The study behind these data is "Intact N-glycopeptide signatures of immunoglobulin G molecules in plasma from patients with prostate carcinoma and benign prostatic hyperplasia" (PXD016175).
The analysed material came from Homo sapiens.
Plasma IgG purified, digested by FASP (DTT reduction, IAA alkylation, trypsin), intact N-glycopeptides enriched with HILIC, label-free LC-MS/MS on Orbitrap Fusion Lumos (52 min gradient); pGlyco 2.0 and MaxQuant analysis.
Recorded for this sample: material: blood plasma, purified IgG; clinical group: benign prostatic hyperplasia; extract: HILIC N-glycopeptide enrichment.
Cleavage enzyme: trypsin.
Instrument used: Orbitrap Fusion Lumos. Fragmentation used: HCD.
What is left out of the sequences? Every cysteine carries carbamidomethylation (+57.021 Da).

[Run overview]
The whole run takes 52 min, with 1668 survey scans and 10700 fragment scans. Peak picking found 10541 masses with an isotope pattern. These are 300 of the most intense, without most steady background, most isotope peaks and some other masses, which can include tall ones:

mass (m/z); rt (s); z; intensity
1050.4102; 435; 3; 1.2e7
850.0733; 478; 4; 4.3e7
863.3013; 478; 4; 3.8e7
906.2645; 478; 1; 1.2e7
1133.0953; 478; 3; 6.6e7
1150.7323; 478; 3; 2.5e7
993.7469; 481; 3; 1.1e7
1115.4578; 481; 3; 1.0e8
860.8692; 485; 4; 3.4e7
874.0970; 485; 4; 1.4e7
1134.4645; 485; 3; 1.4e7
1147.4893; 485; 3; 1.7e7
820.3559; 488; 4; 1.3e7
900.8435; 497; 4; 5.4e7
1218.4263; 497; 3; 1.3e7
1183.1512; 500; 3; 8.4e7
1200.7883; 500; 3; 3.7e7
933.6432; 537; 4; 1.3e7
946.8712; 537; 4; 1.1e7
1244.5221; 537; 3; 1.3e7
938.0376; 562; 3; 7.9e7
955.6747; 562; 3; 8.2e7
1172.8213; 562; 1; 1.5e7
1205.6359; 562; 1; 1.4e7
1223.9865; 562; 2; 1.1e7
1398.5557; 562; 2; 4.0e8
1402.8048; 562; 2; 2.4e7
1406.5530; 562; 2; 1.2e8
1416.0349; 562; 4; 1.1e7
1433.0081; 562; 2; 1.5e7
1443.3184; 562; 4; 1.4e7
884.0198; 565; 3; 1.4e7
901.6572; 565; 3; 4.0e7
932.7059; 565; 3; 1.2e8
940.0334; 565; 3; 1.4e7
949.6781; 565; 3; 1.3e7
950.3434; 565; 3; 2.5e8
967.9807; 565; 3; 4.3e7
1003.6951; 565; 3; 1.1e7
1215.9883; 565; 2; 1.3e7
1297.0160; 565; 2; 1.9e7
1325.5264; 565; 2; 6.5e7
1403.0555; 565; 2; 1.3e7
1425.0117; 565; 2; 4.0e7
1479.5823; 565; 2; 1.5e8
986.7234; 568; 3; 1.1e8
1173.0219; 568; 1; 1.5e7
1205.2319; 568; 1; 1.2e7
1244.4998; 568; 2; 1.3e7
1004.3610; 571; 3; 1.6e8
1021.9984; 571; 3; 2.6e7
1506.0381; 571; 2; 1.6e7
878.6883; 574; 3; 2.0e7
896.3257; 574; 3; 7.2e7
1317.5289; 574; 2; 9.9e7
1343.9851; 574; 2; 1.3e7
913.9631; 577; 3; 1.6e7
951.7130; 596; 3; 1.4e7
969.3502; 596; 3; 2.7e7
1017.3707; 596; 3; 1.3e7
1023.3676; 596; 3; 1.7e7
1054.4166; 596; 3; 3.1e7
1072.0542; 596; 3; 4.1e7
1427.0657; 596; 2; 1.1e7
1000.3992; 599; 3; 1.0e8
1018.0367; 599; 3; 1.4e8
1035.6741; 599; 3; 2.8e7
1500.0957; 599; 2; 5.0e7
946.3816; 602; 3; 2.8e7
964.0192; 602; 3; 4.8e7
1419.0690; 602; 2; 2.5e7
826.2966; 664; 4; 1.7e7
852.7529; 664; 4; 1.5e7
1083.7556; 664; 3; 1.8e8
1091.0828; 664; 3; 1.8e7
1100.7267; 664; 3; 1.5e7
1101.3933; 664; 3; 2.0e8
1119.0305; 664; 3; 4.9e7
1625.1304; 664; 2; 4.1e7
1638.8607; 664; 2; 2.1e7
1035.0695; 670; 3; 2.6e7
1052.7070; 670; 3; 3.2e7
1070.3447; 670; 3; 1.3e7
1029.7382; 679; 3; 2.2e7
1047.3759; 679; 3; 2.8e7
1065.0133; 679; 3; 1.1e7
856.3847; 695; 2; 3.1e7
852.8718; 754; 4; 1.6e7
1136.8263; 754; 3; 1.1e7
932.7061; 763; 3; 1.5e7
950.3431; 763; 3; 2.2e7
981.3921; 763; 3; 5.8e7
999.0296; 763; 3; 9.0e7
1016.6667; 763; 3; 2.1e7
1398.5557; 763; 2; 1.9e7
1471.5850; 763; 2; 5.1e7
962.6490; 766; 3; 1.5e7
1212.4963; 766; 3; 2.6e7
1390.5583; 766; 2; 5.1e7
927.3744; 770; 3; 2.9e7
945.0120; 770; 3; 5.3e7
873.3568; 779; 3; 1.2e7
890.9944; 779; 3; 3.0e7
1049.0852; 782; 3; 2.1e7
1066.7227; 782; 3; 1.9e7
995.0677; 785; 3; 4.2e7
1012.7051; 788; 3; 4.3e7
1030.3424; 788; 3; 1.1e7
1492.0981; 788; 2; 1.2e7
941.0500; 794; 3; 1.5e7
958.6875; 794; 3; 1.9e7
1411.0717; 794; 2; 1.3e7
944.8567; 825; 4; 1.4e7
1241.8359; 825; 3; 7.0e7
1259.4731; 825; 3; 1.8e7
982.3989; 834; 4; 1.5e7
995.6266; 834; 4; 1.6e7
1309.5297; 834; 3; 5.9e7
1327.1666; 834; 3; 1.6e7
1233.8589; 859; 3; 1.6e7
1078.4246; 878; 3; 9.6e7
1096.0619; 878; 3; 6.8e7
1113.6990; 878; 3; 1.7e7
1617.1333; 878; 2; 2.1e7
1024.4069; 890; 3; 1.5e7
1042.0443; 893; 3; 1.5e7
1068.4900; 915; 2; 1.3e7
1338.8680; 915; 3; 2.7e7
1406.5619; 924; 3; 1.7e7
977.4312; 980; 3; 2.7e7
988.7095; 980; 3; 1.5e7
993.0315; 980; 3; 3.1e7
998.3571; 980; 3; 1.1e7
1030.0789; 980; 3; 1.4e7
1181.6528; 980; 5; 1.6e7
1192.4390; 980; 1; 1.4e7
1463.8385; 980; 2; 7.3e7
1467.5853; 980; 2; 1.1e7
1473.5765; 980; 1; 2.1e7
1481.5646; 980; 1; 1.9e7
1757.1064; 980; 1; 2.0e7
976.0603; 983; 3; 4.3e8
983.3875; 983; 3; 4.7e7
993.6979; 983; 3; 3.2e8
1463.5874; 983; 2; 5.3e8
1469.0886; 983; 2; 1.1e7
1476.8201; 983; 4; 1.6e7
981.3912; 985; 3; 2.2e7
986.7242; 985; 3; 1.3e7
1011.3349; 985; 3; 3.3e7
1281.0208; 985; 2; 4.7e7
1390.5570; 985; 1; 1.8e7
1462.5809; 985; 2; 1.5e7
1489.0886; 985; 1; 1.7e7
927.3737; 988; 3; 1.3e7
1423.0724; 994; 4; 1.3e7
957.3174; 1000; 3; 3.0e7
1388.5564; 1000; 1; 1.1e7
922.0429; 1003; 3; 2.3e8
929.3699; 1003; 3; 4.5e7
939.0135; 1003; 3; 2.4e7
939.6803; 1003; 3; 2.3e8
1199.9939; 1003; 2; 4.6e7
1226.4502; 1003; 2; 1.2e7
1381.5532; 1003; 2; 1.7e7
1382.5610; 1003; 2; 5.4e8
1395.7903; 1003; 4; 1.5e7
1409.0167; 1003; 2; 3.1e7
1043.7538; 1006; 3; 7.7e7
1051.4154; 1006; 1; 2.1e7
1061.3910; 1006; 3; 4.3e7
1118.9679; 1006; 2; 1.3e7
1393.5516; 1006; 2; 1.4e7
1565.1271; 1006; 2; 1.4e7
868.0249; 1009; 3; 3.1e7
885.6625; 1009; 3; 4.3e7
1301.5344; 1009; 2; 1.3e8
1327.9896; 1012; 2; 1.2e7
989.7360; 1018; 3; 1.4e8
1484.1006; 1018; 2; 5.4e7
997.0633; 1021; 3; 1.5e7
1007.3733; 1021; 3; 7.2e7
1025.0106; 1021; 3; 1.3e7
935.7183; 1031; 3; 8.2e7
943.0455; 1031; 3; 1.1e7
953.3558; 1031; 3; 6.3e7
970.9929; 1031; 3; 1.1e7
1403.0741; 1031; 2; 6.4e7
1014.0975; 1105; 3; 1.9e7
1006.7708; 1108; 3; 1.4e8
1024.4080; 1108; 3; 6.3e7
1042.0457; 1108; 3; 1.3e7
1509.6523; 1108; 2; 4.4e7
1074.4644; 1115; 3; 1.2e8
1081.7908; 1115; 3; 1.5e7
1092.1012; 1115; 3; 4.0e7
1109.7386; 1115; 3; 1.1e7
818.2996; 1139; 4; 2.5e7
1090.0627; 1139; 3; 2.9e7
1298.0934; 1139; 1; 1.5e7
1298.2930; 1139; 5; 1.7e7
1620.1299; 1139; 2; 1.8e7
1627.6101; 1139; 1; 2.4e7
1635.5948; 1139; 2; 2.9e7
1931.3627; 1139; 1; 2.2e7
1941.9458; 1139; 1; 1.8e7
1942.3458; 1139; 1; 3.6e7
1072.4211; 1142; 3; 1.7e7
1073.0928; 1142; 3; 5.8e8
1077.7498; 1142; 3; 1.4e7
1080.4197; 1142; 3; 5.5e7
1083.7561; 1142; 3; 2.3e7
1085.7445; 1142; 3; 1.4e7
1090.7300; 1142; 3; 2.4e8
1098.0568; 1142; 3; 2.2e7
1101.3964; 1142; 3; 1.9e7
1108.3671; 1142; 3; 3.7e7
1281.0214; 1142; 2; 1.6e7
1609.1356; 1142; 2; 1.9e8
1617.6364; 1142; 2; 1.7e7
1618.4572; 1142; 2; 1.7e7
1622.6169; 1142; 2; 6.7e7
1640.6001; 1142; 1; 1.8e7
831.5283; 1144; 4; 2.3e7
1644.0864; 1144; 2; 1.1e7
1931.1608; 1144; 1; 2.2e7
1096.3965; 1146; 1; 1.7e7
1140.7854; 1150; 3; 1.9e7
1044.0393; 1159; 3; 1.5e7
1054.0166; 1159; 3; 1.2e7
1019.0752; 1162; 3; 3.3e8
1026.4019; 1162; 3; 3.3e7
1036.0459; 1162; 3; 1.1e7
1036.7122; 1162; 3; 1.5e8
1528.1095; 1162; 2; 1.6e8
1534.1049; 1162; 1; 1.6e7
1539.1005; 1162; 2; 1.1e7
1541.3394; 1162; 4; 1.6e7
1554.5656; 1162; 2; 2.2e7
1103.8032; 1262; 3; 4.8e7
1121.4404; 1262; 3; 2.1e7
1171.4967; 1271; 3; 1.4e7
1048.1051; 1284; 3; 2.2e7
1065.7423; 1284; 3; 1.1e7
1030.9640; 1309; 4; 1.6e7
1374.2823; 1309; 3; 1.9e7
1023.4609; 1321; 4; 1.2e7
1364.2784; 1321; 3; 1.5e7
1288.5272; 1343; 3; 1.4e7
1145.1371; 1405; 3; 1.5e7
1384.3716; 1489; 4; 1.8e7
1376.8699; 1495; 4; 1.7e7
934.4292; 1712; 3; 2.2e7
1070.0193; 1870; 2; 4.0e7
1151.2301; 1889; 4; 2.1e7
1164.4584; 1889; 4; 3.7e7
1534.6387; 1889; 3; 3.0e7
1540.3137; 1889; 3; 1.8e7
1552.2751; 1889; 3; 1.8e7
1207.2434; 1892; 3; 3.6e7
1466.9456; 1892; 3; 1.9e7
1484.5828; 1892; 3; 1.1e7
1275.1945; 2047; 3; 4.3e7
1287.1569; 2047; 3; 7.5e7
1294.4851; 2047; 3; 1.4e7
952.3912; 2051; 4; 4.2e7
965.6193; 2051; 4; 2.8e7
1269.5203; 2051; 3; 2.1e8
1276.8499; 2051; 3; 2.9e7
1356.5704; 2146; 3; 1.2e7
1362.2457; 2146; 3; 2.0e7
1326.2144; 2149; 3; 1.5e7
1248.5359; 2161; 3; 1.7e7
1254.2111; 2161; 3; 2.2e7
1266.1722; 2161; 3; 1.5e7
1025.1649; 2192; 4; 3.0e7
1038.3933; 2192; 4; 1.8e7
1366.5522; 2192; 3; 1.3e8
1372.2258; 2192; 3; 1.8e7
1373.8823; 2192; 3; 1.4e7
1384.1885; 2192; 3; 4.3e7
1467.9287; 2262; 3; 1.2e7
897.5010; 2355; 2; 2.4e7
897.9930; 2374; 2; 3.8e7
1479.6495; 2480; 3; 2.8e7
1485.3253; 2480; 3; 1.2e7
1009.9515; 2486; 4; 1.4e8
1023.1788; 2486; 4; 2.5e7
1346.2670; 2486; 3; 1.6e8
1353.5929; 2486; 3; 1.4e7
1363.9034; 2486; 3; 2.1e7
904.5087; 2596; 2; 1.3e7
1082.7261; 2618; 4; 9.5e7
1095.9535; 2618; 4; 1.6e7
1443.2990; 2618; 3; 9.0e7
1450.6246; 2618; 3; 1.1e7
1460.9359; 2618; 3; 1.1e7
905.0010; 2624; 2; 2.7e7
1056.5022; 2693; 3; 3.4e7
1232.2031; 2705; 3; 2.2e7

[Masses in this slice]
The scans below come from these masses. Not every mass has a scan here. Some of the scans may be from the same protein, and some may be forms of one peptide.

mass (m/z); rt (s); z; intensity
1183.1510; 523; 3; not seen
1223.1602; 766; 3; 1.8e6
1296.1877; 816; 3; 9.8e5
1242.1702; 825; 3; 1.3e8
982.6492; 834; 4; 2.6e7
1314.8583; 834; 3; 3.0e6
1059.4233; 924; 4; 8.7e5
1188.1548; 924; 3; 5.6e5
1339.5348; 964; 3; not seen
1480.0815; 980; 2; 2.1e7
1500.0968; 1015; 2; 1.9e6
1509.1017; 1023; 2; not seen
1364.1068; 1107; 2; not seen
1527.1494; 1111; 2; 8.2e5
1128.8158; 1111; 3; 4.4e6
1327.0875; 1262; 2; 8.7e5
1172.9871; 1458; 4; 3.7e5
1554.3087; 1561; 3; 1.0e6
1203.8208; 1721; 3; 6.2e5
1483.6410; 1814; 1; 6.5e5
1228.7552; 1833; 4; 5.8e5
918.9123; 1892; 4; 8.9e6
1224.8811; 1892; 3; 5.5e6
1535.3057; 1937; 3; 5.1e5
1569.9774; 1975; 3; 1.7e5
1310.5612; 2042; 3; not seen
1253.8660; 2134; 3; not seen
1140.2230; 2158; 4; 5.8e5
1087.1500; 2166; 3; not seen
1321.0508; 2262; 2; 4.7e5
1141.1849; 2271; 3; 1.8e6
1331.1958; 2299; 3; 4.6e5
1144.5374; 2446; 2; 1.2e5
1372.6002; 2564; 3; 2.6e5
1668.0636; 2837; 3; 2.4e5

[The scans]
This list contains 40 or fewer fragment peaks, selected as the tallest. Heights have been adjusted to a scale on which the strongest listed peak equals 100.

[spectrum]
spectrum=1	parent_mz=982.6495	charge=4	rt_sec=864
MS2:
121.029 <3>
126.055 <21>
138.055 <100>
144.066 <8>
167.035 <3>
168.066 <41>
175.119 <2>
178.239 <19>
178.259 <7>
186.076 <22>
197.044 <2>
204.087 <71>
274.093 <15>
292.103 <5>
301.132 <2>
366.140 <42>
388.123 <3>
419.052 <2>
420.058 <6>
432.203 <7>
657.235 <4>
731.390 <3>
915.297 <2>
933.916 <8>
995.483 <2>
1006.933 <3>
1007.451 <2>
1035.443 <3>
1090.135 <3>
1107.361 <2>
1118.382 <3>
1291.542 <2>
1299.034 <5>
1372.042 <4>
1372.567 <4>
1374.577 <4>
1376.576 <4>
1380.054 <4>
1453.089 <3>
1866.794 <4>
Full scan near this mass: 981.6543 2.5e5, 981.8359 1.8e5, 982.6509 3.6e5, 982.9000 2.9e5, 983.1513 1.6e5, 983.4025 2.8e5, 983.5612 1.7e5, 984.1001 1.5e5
Assignment: HYTN[Glycan:HexNAc5Hex5Fuc1NeuAc1]SSQDVTVPCR picked at isotope +1, 90%
From: Immunoglobulin alpha-2 heavy chain (P0DOX2) (or a close relative)
Marked peaks: 138.055 oxonium HexNAc fragment | 144.066 oxonium HexNAc fragment | 168.066 oxonium HexNAc-2H2O | 175.119 y1 | 186.076 oxonium HexNAc-H2O | 204.087 oxonium HexNAc | 274.093 oxonium NeuAc-H2O | 292.103 oxonium NeuAc | 301.132 b2 | 366.140 oxonium HexHexNAc | 432.203 y3 | 657.235 oxonium HexHexNAcNeuAc | 731.390 y6 | 933.916 Y1^2 | 1006.933 Y1+Fuc^2 | 1035.443 Y2^2 | 1866.794 Y1

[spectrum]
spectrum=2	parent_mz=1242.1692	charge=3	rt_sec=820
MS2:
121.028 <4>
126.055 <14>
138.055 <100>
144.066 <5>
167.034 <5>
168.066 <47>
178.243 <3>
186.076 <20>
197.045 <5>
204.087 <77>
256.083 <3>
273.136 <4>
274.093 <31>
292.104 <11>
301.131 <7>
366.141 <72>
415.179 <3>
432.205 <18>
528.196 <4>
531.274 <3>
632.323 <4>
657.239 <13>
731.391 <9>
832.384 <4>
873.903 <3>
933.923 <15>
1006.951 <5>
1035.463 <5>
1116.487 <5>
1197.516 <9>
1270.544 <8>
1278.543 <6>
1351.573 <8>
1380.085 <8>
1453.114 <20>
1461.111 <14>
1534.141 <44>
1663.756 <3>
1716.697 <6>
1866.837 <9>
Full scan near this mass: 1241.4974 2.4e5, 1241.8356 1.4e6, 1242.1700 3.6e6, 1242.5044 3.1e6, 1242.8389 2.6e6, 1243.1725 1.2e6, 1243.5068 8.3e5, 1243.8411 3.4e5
Assignment: HYTN[Glycan:HexNAc4Hex5Fuc1NeuAc1]SSQDVTVPCR picked at isotope +1, 90%
From: Immunoglobulin alpha-2 heavy chain (P0DOX2) (or a close relative)
Marked peaks: 138.055 oxonium HexNAc fragment | 144.066 oxonium HexNAc fragment | 168.066 oxonium HexNAc-2H2O | 186.076 oxonium HexNAc-H2O | 204.087 oxonium HexNAc | 273.136 a2 | 274.093 oxonium NeuAc-H2O | 292.104 oxonium NeuAc | 301.131 b2 | 366.141 oxonium HexHexNAc | 415.179 y3-NH3 | 432.205 y3 | 528.196 oxonium Hex2HexNAc | 531.274 y4 | 632.323 y5 | 657.239 oxonium HexHexNAcNeuAc | 731.391 y6 | 832.384 Y0^2 | 933.923 Y1^2 | 1006.951 Y1+Fuc^2 | 1035.463 Y2^2 | 1116.487 Y3^2 | 1197.516 Y4^2 | 1278.543 Y5^2 | 1663.756 Y0 | 1866.837 Y1

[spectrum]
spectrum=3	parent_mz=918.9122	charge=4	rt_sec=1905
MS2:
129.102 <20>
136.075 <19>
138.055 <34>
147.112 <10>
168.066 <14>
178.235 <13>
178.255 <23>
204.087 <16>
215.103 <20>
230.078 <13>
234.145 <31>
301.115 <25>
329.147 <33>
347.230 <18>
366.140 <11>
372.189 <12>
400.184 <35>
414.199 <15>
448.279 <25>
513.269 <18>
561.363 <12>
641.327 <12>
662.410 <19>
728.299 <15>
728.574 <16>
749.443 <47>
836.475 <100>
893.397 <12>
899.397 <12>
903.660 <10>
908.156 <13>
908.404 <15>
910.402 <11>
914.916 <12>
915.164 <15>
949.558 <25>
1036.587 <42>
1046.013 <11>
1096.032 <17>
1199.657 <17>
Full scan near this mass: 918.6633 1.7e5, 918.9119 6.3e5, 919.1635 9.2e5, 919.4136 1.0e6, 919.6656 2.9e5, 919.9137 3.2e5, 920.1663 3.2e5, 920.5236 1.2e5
Assignment: KGLYIFNLTSLTK with an N-glycan of about 2173 Da, composition not settled, taking the precursor as the M+2 isotope peak, 90%
From: Bone morphogenetic protein 3 (BMP3, P12645)
Marked peaks: 129.102 y1-H2O | 136.075 imm. Y | 138.055 oxonium HexNAc fragment | 147.112 y1 | 168.066 oxonium HexNAc-2H2O | 204.087 oxonium HexNAc | 366.140 oxonium HexHexNAc | 448.279 y4 | 513.269 Y2+Fuc^4 | 662.410 y6 | 749.443 Y0^2 | 836.475 b7 | 949.558 b8 | 1036.587 y9 | 1199.657 y10

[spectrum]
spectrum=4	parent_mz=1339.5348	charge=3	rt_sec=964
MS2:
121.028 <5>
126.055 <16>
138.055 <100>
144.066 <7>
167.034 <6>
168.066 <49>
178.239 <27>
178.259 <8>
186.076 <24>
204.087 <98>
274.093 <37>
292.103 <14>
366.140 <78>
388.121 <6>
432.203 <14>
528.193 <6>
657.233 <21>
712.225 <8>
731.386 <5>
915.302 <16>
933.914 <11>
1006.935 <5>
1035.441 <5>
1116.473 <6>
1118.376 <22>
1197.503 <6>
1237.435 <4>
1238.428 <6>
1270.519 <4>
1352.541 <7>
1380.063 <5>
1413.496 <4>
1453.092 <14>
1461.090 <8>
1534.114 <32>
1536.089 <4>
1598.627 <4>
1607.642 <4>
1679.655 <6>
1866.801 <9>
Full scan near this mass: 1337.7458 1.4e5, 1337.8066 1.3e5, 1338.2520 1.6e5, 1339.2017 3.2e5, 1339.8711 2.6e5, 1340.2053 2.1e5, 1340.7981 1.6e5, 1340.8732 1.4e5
Assignment: no reliable match

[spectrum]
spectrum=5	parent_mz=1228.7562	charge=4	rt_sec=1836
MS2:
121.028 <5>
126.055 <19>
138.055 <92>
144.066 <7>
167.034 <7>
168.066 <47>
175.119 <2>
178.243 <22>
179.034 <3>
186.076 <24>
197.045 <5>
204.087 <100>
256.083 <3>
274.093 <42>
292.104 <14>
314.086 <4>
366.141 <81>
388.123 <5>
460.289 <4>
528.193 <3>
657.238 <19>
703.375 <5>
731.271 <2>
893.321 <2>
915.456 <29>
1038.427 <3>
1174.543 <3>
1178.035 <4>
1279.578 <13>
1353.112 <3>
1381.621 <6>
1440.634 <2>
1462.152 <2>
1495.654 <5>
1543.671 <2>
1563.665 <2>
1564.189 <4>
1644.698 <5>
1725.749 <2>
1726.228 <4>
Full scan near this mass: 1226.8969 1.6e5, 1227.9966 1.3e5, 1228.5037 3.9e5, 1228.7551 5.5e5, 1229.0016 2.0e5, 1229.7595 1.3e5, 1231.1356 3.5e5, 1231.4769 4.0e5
Assignment: GLTFQQNASSM[Oxidation]CVPDQDTAIR, glycosylated (about 2556 Da of glycan, composition uncertain), taking the precursor as the M+1 isotope peak, 90%
From: Immunoglobulin heavy constant mu (IGHM, P01871) (or a close relative)
Marked peaks: 138.055 oxonium HexNAc fragment | 144.066 oxonium HexNAc fragment | 168.066 oxonium HexNAc-2H2O | 175.119 y1 | 186.076 oxonium HexNAc-H2O | 204.087 oxonium HexNAc | 366.141 oxonium HexHexNAc | 460.289 y4 | 528.193 oxonium Hex2HexNAc | 703.375 y6 | 915.456 y8 | 1178.035 Y0^2 | 1279.578 Y1^2 | 1440.634 b13 | 1462.152 Y3^2 | 1495.654 y13

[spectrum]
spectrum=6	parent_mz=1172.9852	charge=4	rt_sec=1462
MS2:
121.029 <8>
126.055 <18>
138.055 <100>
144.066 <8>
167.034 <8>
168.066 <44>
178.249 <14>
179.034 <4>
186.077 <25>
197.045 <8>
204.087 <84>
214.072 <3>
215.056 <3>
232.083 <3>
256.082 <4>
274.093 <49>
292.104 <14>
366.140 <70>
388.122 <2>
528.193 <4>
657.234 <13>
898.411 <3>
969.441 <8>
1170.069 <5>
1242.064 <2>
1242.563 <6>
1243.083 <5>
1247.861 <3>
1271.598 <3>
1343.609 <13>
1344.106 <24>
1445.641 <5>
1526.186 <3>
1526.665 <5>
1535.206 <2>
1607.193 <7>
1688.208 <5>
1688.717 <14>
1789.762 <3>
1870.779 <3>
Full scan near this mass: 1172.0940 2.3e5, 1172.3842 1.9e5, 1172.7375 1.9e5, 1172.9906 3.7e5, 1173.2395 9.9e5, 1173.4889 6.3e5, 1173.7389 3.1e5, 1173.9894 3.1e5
Assignment: no peptide assigned

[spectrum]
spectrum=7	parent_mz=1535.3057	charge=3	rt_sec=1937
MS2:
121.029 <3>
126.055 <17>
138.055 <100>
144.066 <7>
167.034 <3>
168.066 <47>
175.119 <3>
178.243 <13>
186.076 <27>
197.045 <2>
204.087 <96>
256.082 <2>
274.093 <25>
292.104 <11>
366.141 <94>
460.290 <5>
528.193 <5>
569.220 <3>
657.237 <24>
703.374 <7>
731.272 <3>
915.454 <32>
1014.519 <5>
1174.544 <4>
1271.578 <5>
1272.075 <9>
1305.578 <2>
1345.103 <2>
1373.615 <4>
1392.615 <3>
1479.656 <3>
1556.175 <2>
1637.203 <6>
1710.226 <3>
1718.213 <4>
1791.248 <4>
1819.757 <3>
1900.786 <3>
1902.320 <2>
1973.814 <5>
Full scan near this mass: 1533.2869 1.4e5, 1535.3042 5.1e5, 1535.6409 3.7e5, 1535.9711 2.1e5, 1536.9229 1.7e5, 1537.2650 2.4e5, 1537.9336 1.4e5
Assignment: no peptide assigned

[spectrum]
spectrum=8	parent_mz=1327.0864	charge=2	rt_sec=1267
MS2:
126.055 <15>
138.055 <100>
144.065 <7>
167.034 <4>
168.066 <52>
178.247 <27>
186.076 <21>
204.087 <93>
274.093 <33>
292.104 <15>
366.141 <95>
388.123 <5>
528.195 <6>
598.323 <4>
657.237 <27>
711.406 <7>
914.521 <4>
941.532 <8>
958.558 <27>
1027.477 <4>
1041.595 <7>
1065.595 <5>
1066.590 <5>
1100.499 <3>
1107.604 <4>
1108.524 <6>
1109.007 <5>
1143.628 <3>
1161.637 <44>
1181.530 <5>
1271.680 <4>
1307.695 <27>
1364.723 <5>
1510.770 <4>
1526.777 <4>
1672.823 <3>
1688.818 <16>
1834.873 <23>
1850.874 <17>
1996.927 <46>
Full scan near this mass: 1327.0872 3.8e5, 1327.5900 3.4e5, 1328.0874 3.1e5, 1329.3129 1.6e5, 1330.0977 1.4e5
Assignment: TPLTAN[Glycan:HexNAc3Hex4Fuc1NeuAc1]ITK, 90%
From: Immunoglobulin alpha-2 heavy chain (P0DOX2) (or a close relative)
Marked peaks: 138.055 oxonium HexNAc fragment | 144.065 oxonium HexNAc fragment | 168.066 oxonium HexNAc-2H2O | 186.076 oxonium HexNAc-H2O | 204.087 oxonium HexNAc | 274.093 oxonium NeuAc-H2O | 292.104 oxonium NeuAc | 366.141 oxonium HexHexNAc | 528.195 oxonium Hex2HexNAc | 598.323 b6 | 657.237 oxonium HexHexNAcNeuAc | 711.406 b7 | 958.558 Y0 | 1161.637 Y1 | 1307.695 Y1+Fuc | 1364.723 Y2 | 1510.770 Y2+Fuc | 1526.777 Y3 | 1688.818 Y4 | 1850.874 Y5

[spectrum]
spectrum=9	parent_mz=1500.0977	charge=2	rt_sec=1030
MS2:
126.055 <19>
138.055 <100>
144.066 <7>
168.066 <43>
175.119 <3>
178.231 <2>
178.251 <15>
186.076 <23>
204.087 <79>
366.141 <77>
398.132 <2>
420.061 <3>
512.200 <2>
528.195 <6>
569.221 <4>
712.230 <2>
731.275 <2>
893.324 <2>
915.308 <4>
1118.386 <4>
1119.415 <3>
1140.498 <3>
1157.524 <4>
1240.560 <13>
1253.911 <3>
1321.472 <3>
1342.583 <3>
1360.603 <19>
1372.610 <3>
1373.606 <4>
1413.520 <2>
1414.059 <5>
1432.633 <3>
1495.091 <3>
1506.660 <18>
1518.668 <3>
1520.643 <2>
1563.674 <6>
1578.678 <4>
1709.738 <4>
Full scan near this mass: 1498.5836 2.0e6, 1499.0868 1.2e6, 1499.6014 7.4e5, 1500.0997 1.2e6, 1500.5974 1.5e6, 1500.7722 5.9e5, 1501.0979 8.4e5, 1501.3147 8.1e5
Assignment: not identified

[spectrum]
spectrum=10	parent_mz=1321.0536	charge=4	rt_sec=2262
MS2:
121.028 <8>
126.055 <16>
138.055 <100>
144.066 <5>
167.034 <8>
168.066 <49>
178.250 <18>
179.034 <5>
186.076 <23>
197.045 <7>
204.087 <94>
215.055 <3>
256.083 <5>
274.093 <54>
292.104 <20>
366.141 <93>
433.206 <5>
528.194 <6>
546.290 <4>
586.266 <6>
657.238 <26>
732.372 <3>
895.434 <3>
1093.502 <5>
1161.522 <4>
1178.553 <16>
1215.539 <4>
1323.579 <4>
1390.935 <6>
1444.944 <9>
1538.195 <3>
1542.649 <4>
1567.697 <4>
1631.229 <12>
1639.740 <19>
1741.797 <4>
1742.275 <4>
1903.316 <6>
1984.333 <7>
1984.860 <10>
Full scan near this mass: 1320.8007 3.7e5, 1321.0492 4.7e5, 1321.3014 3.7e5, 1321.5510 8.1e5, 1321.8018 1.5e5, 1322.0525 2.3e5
Assignment: QGFGNVATNTDGKN[Glycan:HexNAc4Hex5NeuAc2]YCGLPGEYWLGNDK picked at isotope +1, 90%
From: Fibrinogen beta chain (FGB, P02675)
Marked peaks: 138.055 oxonium HexNAc fragment | 144.066 oxonium HexNAc fragment | 168.066 oxonium HexNAc-2H2O | 186.076 oxonium HexNAc-H2O | 204.087 oxonium HexNAc | 274.093 oxonium NeuAc-H2O | 292.104 oxonium NeuAc | 366.141 oxonium HexHexNAc | 433.206 y4 | 528.194 oxonium Hex2HexNAc | 546.290 y5 | 586.266 b6-NH3 | 657.238 oxonium HexHexNAcNeuAc | 732.372 y6 | 895.434 y7 | 1093.502 Y1^3 | 1161.522 y10-NH3 | 1178.553 y10 | 1538.195 Y0^2 | 1639.740 Y1^2

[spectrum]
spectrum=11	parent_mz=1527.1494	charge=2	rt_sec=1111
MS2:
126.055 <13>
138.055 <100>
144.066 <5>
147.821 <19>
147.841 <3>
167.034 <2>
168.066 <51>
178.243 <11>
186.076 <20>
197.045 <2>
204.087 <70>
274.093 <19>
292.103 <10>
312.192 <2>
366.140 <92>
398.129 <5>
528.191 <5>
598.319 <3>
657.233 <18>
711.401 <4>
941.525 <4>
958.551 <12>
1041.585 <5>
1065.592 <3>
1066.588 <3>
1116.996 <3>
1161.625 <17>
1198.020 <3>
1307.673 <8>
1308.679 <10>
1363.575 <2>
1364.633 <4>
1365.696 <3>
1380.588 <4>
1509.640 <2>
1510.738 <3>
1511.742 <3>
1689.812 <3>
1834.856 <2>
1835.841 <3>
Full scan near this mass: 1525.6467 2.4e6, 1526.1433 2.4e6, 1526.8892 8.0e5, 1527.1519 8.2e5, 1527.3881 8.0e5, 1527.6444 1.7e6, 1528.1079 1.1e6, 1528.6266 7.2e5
Assignment: TPLTANITK with an N-glycan of about 2093 Da, composition not settled, taking the precursor as the M+2 isotope peak, 90%
From: Immunoglobulin alpha-2 heavy chain (P0DOX2) (or a close relative)
Marked peaks: 138.055 oxonium HexNAc fragment | 144.066 oxonium HexNAc fragment | 168.066 oxonium HexNAc-2H2O | 186.076 oxonium HexNAc-H2O | 204.087 oxonium HexNAc | 312.192 b3 | 366.140 oxonium HexHexNAc | 528.191 oxonium Hex2HexNAc | 598.319 b6 | 711.401 b7 | 958.551 Y0 | 1161.625 Y1 | 1307.673 Y1+Fuc | 1308.679 Y1+Fuc 13C

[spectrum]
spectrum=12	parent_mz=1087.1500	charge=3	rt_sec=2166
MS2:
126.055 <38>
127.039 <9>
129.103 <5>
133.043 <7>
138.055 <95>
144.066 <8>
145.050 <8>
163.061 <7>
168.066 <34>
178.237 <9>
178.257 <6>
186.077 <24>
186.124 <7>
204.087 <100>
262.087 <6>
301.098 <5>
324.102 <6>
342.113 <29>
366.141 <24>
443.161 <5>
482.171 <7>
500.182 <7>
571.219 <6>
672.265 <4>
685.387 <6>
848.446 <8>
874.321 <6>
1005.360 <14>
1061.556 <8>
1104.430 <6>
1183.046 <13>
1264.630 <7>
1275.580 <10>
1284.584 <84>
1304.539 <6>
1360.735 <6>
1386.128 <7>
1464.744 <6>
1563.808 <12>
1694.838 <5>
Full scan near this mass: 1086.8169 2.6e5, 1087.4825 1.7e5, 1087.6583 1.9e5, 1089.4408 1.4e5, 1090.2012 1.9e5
Assignment: STGKPTLYN[Glycan:HexNAc2Hex3]VSLVMSDTAGTCY picked at isotope +2, 90%
From: Immunoglobulin mu heavy chain (P0DOX6)
Marked peaks: 133.043 imm. C(cam) | 138.055 oxonium HexNAc fragment | 144.066 oxonium HexNAc fragment | 168.066 oxonium HexNAc-2H2O | 186.077 oxonium HexNAc-H2O | 186.124 GK internal | 204.087 oxonium HexNAc | 262.087 TC internal | 324.102 y2-H2O | 342.113 y2 | 366.141 oxonium HexHexNAc | 443.161 y3 | 482.171 y4-H2O | 500.182 y4 | 571.219 y5 | 672.265 y6 | 685.387 b7 | 848.446 b8 | 874.321 y8 | 1005.360 y9 | 1061.556 b10 | 1104.430 y10 | 1183.046 Y0^2 | 1284.584 Y1^2 | 1304.539 y12 | 1360.735 b13 | 1386.128 Y2^2

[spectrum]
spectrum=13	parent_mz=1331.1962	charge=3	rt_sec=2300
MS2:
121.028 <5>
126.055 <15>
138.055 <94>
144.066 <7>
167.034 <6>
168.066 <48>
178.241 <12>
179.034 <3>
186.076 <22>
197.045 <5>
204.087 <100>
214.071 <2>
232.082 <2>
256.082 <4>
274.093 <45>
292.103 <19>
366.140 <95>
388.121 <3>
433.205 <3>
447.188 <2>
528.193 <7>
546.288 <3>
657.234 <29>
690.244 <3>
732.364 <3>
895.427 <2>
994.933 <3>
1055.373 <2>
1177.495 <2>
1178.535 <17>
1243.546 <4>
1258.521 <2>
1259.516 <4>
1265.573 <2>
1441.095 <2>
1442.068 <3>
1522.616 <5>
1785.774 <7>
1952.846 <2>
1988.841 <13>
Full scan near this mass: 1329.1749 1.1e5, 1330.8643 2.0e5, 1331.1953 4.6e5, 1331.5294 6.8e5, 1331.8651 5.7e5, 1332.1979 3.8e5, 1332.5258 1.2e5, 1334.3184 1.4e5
Assignment: N[Glycan:HexNAc4Hex5NeuAc2]YCGLPGEYWLGNDK picked at isotope +1, 90%
From: Fibrinogen beta chain (FGB, P02675)
Marked peaks: 138.055 oxonium HexNAc fragment | 144.066 oxonium HexNAc fragment | 168.066 oxonium HexNAc-2H2O | 186.076 oxonium HexNAc-H2O | 204.087 oxonium HexNAc | 274.093 oxonium NeuAc-H2O | 292.103 oxonium NeuAc | 366.140 oxonium HexHexNAc | 433.205 y4 | 447.188 PGEY internal | 528.193 oxonium Hex2HexNAc | 546.288 y5 | 657.234 oxonium HexHexNAcNeuAc | 732.364 y6 | 895.427 y7 | 994.933 Y1^2 | 1177.495 Y3^2 | 1178.535 y10 | 1258.521 Y4^2 | 1785.774 Y0 | 1988.841 Y1

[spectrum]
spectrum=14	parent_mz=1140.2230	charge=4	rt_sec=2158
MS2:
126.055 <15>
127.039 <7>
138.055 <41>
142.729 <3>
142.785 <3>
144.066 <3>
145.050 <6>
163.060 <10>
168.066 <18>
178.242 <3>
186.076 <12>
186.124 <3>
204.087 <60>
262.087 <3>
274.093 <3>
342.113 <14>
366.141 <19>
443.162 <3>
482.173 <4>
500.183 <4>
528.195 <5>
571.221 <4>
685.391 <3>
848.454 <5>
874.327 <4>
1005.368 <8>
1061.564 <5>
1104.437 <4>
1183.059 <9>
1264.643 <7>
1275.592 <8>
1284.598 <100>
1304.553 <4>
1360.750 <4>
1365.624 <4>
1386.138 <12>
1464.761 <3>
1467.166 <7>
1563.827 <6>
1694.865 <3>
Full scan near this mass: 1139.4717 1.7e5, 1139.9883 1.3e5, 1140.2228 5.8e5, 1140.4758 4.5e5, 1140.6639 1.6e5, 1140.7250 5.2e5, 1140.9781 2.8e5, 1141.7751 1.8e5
Assignment: STGKPTLYNVSLVMSDTAGTCY, glycosylated (about 2191 Da of glycan, composition uncertain), taking the precursor as the M+2 isotope peak, 90%
From: Immunoglobulin mu heavy chain (P0DOX6)
Marked peaks: 138.055 oxonium HexNAc fragment | 144.066 oxonium HexNAc fragment | 168.066 oxonium HexNAc-2H2O | 186.076 oxonium HexNAc-H2O | 186.124 GK internal | 204.087 oxonium HexNAc | 262.087 TC internal | 342.113 y2 | 366.141 oxonium HexHexNAc | 443.162 y3 | 482.173 y4-H2O | 500.183 y4 | 528.195 oxonium Hex2HexNAc | 571.221 y5 | 685.391 b7 | 848.454 b8 | 874.327 y8 | 1005.368 y9 | 1061.564 b10 | 1104.437 y10 | 1183.059 Y0^2 | 1284.598 Y1^2 | 1304.553 y12 | 1360.750 b13 | 1386.138 Y2^2 | 1467.166 Y3^2

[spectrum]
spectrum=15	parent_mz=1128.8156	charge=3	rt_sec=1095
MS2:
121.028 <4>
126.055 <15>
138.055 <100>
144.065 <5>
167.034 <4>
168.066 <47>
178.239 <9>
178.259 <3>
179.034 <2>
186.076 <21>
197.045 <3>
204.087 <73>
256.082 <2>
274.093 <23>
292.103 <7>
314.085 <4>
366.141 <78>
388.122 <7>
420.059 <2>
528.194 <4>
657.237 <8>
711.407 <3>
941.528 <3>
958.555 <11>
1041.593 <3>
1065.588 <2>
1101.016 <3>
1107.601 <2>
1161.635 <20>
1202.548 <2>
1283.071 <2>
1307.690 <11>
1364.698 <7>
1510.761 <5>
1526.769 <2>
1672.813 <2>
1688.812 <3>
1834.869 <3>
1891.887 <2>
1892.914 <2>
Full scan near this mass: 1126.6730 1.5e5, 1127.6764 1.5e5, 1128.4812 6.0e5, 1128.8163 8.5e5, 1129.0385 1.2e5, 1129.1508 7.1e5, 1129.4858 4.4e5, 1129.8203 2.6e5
Assignment: unknown

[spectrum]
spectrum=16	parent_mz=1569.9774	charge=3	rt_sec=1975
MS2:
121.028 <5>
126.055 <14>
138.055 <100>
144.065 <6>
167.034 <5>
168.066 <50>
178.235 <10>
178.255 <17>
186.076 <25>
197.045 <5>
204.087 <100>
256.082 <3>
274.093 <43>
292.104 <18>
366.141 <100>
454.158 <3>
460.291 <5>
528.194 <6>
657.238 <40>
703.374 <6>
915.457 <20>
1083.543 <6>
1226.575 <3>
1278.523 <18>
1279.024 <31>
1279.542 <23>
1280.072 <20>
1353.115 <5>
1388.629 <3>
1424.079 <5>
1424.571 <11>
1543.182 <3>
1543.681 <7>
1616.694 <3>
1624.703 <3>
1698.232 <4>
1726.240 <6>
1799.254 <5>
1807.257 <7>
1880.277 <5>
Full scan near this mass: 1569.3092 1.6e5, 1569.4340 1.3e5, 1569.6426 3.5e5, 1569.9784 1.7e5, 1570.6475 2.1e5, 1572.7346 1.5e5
Assignment: no peptide assigned

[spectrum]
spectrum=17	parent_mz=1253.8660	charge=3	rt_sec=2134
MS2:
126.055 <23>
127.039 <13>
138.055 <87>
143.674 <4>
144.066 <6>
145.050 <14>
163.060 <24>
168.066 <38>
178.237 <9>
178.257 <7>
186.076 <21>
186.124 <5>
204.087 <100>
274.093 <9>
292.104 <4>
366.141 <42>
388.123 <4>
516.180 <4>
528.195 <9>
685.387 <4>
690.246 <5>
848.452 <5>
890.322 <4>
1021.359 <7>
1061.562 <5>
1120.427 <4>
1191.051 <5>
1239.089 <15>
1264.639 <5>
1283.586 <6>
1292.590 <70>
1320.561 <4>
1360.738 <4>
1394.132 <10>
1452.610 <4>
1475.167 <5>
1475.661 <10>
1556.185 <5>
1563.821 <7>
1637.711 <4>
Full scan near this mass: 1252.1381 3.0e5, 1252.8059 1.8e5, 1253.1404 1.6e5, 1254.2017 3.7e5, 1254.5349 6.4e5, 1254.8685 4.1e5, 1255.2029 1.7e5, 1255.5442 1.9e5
Assignment: STGKPTLYNVSLVM[Oxidation]SDTAGTCY plus an N-glycan near 1378 Da; its composition is open, 90%
From: Immunoglobulin mu heavy chain (P0DOX6)
Marked peaks: 138.055 oxonium HexNAc fragment | 144.066 oxonium HexNAc fragment | 168.066 oxonium HexNAc-2H2O | 186.076 oxonium HexNAc-H2O | 186.124 GK internal | 204.087 oxonium HexNAc | 366.141 oxonium HexHexNAc | 528.195 oxonium Hex2HexNAc | 685.387 b7 | 848.452 b8 | 1021.359 y9 | 1061.562 b10 | 1120.427 y10 | 1191.051 Y0^2 | 1292.590 Y1^2 | 1360.738 b13 | 1394.132 Y2^2 | 1475.167 Y3^2 | 1475.661 Y3^2 13C | 1556.185 Y4^2

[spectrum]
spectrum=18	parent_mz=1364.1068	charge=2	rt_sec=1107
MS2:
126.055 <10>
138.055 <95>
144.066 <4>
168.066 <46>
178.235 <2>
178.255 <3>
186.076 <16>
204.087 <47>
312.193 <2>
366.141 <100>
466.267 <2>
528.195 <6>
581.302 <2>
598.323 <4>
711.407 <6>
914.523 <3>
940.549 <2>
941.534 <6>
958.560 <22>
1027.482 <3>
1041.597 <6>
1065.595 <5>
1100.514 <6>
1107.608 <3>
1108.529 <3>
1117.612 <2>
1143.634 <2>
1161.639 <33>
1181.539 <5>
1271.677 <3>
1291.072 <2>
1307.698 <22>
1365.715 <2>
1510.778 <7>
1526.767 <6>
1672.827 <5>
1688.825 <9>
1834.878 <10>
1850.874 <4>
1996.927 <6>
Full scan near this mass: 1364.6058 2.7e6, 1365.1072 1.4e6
Assignment: TPLTAN[Glycan:HexNAc4Hex5Fuc1]ITK, 90%
From: Immunoglobulin alpha-2 heavy chain (P0DOX2) (or a close relative)
Marked peaks: 138.055 oxonium HexNAc fragment | 144.066 oxonium HexNAc fragment | 168.066 oxonium HexNAc-2H2O | 186.076 oxonium HexNAc-H2O | 204.087 oxonium HexNAc | 312.193 b3 | 366.141 oxonium HexHexNAc | 466.267 b5-H2O | 528.195 oxonium Hex2HexNAc | 581.302 b6-NH3 | 598.323 b6 | 711.407 b7 | 958.560 Y0 | 1161.639 Y1 | 1307.698 Y1+Fuc | 1510.778 Y2+Fuc | 1526.767 Y3 | 1688.825 Y4 | 1850.874 Y5

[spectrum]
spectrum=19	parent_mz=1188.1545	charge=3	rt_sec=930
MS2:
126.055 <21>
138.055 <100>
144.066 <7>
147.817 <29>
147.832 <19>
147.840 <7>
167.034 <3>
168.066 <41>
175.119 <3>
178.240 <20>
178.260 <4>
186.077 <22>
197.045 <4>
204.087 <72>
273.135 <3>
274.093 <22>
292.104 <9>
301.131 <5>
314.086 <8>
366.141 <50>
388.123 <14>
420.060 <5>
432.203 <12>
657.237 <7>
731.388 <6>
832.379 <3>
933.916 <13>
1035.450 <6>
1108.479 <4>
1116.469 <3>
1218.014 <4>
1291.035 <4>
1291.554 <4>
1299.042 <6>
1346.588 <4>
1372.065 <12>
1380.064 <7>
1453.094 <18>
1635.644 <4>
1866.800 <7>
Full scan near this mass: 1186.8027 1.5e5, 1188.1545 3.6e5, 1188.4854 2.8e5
Assignment: HYTN[Glycan:HexNAc4Hex4Fuc1NeuAc1]SSQDVTVPCR picked at isotope +1, 90%
From: Immunoglobulin alpha-2 heavy chain (P0DOX2) (or a close relative)
Marked peaks: 138.055 oxonium HexNAc fragment | 144.066 oxonium HexNAc fragment | 168.066 oxonium HexNAc-2H2O | 175.119 y1 | 186.077 oxonium HexNAc-H2O | 204.087 oxonium HexNAc | 273.135 a2 | 274.093 oxonium NeuAc-H2O | 292.104 oxonium NeuAc | 301.131 b2 | 366.141 oxonium HexHexNAc | 432.203 y3 | 657.237 oxonium HexHexNAcNeuAc | 731.388 y6 | 832.379 Y0^2 | 933.916 Y1^2 | 1035.450 Y2^2 | 1108.479 Y2+Fuc^2 | 1116.469 b10-NH3 | 1346.588 y12-NH3 | 1866.800 Y1

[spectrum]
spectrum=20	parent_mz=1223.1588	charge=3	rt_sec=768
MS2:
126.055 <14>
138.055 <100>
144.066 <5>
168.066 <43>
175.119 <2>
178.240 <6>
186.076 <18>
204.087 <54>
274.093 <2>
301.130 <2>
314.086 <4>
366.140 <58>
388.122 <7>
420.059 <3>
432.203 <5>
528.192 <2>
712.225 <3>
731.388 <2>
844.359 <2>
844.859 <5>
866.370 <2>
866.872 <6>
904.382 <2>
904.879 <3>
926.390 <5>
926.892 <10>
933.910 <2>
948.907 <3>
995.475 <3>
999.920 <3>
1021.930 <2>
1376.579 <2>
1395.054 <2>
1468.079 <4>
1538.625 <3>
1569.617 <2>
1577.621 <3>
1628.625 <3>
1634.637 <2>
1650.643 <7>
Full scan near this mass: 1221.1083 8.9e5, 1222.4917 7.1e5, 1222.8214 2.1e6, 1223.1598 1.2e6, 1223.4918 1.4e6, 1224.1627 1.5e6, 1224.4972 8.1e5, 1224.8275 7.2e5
Assignment: unidentified

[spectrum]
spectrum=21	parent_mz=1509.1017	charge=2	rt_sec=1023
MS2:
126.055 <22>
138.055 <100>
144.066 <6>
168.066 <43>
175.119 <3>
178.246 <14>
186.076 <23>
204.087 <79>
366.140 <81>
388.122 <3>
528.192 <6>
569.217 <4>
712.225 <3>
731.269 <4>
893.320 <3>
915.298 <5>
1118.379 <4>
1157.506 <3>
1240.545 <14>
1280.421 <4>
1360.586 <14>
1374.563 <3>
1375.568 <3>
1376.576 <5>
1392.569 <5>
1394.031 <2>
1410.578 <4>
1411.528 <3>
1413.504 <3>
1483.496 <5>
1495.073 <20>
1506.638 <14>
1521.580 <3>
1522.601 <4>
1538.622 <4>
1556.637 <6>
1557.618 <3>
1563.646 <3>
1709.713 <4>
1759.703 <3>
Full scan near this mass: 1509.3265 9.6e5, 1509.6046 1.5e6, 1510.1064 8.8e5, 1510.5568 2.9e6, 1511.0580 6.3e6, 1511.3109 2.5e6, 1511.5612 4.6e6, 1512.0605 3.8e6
Assignment: none found

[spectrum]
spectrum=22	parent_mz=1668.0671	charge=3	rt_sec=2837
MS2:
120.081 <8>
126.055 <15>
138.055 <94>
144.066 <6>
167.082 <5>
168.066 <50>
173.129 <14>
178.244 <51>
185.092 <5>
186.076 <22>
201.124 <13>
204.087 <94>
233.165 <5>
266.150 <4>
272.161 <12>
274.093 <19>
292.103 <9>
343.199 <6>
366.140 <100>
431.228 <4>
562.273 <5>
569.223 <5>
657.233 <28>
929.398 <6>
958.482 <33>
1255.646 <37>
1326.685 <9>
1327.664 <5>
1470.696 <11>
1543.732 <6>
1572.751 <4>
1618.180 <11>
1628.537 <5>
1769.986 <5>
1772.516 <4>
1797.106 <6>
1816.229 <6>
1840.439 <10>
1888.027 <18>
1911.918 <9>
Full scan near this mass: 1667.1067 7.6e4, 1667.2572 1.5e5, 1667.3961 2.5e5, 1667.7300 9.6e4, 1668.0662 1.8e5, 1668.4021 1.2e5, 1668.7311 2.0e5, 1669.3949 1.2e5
Assignment: NPNNDQVFPN[Glycan:HexNAc5Hex5Fuc1NeuAc1]GTLAPSIPIWGGSWR picked at isotope +2, 90%
From: IgGFc-binding protein (FCGBP, Q9Y6R7)
Marked peaks: 120.081 imm. F | 138.055 oxonium HexNAc fragment | 144.066 oxonium HexNAc fragment | 167.082 PS-H2O internal | 168.066 oxonium HexNAc-2H2O | 173.129 SI-CO internal | 185.092 PS internal | 186.076 oxonium HexNAc-H2O | 201.124 SI internal | 204.087 oxonium HexNAc | 272.161 GTL internal | 274.093 oxonium NeuAc-H2O | 292.103 oxonium NeuAc | 366.140 oxonium HexHexNAc | 431.228 y7^2 | 562.273 y5 | 569.223 PNNDQ internal | 657.233 oxonium HexHexNAcNeuAc | 929.398 b8 | 958.482 y8 | 1255.646 y11 | 1326.685 y12 | 1470.696 Y1^2 | 1543.732 Y1+Fuc^2

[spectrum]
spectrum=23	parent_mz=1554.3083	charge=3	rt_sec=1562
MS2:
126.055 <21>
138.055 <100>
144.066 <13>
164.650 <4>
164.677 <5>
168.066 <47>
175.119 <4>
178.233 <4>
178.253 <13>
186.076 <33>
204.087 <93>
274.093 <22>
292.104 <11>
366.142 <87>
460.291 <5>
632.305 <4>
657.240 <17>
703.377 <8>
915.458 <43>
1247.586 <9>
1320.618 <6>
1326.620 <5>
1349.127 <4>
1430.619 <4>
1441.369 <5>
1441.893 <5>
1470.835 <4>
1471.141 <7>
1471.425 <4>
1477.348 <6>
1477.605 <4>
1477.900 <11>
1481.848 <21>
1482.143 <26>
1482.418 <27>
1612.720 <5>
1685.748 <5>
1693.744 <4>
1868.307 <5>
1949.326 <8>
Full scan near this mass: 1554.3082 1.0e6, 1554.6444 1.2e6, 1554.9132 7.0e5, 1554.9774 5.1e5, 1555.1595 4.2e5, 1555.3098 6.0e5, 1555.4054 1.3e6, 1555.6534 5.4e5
Assignment: unknown

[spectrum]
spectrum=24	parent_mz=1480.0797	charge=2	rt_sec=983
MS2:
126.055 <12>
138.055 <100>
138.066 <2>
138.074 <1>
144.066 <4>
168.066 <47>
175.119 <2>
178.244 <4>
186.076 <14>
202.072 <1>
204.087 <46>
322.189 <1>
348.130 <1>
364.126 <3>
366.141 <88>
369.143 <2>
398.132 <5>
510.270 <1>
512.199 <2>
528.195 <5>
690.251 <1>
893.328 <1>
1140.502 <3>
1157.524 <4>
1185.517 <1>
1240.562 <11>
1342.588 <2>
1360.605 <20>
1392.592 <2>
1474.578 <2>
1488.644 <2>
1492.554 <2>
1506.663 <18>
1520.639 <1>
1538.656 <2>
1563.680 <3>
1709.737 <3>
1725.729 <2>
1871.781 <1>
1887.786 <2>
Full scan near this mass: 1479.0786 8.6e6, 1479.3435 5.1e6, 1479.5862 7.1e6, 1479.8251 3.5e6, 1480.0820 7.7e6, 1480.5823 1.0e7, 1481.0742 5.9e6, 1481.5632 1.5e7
Assignment: unassigned

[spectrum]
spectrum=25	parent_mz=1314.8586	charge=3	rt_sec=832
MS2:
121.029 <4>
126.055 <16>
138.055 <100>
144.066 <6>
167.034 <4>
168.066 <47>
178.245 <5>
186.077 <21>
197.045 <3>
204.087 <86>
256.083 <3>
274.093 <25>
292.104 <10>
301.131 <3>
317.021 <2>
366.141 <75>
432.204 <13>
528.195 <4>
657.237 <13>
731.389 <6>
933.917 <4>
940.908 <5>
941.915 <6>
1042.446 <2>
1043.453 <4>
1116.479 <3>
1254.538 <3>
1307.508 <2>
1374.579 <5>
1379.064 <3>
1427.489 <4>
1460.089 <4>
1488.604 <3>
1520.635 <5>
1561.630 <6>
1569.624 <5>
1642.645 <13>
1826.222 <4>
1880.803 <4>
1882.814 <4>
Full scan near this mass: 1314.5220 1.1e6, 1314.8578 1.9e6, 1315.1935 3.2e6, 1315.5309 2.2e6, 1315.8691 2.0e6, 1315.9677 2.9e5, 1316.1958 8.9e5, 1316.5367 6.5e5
Assignment: unknown

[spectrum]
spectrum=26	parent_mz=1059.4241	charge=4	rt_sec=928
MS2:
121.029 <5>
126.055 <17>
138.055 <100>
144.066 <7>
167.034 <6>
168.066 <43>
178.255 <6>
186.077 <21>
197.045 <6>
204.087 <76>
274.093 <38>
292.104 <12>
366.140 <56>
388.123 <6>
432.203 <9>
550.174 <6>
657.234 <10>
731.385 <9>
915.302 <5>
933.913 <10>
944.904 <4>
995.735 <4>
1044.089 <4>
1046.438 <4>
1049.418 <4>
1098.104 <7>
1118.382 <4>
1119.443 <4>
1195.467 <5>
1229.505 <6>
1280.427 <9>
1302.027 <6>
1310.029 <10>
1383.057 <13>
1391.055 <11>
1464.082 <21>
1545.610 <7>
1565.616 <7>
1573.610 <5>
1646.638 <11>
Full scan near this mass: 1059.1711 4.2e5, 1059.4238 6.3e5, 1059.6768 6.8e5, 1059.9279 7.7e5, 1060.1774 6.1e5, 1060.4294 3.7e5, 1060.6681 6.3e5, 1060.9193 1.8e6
Assignment: unidentified

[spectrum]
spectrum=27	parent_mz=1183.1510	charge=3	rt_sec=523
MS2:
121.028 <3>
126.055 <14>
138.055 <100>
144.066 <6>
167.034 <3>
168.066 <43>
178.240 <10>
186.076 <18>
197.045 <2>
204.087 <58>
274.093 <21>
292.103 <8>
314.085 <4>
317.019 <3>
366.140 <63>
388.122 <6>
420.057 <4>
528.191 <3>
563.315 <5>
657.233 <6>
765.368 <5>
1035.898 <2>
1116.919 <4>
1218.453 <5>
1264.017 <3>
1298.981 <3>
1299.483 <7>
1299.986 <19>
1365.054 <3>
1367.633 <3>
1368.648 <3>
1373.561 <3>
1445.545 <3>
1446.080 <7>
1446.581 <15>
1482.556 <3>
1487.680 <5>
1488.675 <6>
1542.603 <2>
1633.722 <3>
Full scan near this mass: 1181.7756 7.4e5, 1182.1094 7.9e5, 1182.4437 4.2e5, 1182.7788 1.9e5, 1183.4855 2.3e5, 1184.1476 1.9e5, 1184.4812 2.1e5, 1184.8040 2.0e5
Assignment: unassigned

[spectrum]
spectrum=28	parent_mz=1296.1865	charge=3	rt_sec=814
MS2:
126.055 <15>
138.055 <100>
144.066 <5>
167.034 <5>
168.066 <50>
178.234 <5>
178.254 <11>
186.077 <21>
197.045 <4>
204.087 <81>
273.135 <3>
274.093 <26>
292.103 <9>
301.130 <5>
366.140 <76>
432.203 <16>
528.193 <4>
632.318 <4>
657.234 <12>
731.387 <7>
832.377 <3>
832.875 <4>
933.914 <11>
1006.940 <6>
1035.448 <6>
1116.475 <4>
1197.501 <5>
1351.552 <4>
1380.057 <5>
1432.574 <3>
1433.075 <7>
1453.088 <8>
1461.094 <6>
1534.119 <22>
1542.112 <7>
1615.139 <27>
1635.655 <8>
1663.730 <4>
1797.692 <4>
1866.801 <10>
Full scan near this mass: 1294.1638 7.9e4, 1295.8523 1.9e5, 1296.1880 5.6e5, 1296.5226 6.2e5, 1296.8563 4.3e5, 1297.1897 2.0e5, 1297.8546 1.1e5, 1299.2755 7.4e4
Assignment: HYTN[Glycan:HexNAc4Hex6Fuc1NeuAc1]SSQDVTVPCR picked at isotope +1, 90%
From: Immunoglobulin alpha-2 heavy chain (P0DOX2) (or a close relative)
Marked peaks: 138.055 oxonium HexNAc fragment | 144.066 oxonium HexNAc fragment | 168.066 oxonium HexNAc-2H2O | 186.077 oxonium HexNAc-H2O | 204.087 oxonium HexNAc | 273.135 a2 | 274.093 oxonium NeuAc-H2O | 292.103 oxonium NeuAc | 301.130 b2 | 366.140 oxonium HexHexNAc | 432.203 y3 | 528.193 oxonium Hex2HexNAc | 632.318 y5 | 657.234 oxonium HexHexNAcNeuAc | 731.387 y6 | 832.377 Y0^2 | 832.875 Y0^2 13C | 933.914 Y1^2 | 1006.940 Y1+Fuc^2 | 1035.448 Y2^2 | 1116.475 b10-NH3 | 1197.501 Y4^2 | 1663.730 Y0 | 1866.801 Y1

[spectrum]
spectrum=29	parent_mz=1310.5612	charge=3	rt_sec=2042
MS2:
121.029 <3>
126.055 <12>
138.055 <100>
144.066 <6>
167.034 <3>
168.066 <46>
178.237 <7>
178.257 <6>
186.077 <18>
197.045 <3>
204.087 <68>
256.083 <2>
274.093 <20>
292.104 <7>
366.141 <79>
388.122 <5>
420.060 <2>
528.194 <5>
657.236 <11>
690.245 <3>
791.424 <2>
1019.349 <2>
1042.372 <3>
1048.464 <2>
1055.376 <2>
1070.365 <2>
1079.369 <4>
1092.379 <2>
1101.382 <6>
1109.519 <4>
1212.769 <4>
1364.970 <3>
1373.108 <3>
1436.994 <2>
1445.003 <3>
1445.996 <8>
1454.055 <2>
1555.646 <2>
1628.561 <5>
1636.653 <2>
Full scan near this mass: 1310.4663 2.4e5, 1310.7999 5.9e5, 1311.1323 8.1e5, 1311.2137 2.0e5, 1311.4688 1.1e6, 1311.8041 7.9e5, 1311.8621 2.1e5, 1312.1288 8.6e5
Assignment: no confident match

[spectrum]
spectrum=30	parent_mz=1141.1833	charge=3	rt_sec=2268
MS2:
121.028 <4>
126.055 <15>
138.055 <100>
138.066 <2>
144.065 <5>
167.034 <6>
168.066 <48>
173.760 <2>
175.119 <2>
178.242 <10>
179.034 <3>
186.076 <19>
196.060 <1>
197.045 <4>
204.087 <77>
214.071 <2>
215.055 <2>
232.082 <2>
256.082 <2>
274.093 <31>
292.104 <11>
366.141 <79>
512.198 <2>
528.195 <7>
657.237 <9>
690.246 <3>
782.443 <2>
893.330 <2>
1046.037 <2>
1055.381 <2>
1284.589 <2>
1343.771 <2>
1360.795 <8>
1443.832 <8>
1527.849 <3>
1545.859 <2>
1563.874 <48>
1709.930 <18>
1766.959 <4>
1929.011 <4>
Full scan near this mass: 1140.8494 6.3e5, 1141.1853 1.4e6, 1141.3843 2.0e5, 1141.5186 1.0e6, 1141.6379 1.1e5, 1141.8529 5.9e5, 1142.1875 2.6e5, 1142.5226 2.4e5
Assignment: not identified

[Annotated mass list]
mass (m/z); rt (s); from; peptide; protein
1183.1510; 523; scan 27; not assigned; -
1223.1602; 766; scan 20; not assigned; -
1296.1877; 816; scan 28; HYTN[Glycan:HexNAc4Hex6Fuc1NeuAc1]SSQDVTVPCR picked at isotope +1; Immunoglobulin alpha-2 heavy chain (P0DOX2) (or a close relative)
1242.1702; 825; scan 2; HYTN[Glycan:HexNAc4Hex5Fuc1NeuAc1]SSQDVTVPCR picked at isotope +1; Immunoglobulin alpha-2 heavy chain (P0DOX2) (or a close relative)
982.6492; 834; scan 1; HYTN[Glycan:HexNAc5Hex5Fuc1NeuAc1]SSQDVTVPCR picked at isotope +1; Immunoglobulin alpha-2 heavy chain (P0DOX2) (or a close relative)
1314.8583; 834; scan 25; not assigned; -
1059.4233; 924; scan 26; not assigned; -
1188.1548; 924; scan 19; HYTN[Glycan:HexNAc4Hex4Fuc1NeuAc1]SSQDVTVPCR picked at isotope +1; Immunoglobulin alpha-2 heavy chain (P0DOX2) (or a close relative)
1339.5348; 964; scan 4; not assigned; -
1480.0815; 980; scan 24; not assigned; -
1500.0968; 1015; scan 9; not assigned; -
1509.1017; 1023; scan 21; not assigned; -
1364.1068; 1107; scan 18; TPLTAN[Glycan:HexNAc4Hex5Fuc1]ITK; Immunoglobulin alpha-2 heavy chain (P0DOX2) (or a close relative)
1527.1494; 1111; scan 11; TPLTANITK plus an N-glycan near 2093 Da; its composition is open, taking the precursor as the M+2 isotope peak; Immunoglobulin alpha-2 heavy chain (P0DOX2) (or a close relative)
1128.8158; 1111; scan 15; not assigned; -
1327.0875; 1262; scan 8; TPLTAN[Glycan:HexNAc3Hex4Fuc1NeuAc1]ITK; Immunoglobulin alpha-2 heavy chain (P0DOX2) (or a close relative)
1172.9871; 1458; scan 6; not assigned; -
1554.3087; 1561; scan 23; not assigned; -
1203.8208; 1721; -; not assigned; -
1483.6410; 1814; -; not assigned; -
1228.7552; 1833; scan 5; GLTFQQNASSM[Oxidation]CVPDQDTAIR carrying about 2556 Da of N-glycan of unsettled composition, taking the precursor as the M+1 isotope peak; IGHM (or a close relative)
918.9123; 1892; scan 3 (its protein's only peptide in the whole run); KGLYIFNLTSLTK plus an N-glycan near 2173 Da; its composition is open, taking the precursor as the M+2 isotope peak; BMP3 (rests on one peptide)
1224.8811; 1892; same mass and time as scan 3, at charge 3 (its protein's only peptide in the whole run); KGLYIFNLTSLTK plus an N-glycan near 2173 Da; its composition is open, taking the precursor as the M+2 isotope peak; BMP3 (rests on one peptide)
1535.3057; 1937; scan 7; not assigned; -
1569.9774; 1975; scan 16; not assigned; -
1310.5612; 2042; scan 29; not assigned; -
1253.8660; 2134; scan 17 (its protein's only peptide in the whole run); STGKPTLYNVSLVM[Oxidation]SDTAGTCY plus an N-glycan near 1378 Da; its composition is open; Immunoglobulin mu heavy chain (P0DOX6) (rests on one peptide)
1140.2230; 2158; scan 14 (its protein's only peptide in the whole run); STGKPTLYNVSLVMSDTAGTCY, glycosylated (about 2191 Da of glycan, composition uncertain), taking the precursor as the M+2 isotope peak; Immunoglobulin mu heavy chain (P0DOX6) (rests on one peptide)
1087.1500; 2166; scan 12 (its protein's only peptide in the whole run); STGKPTLYN[Glycan:HexNAc2Hex3]VSLVMSDTAGTCY picked at isotope +2; Immunoglobulin mu heavy chain (P0DOX6) (rests on one peptide)
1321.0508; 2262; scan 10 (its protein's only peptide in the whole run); QGFGNVATNTDGKN[Glycan:HexNAc4Hex5NeuAc2]YCGLPGEYWLGNDK picked at isotope +1; FGB (rests on one peptide)
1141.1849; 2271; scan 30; not assigned; -
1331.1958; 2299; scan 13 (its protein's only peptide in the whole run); N[Glycan:HexNAc4Hex5NeuAc2]YCGLPGEYWLGNDK picked at isotope +1; FGB (rests on one peptide)
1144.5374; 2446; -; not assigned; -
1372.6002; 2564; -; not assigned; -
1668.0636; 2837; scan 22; NPNNDQVFPN[Glycan:HexNAc5Hex5Fuc1NeuAc1]GTLAPSIPIWGGSWR picked at isotope +2; FCGBP

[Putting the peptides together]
- Scans 1, 2, 8, 11, 18, 19 and 28: 2 peptides of Immunoglobulin alpha-2 heavy chain (P0DOX2). These scans cover residues 204-217 and 315-323 of its 455 residues. Each could also come from a close relative.
- Scans 10 and 13: 2 peptides of Fibrinogen beta chain (FGB, P02675). These scans cover residues 301-328 of its 491 residues.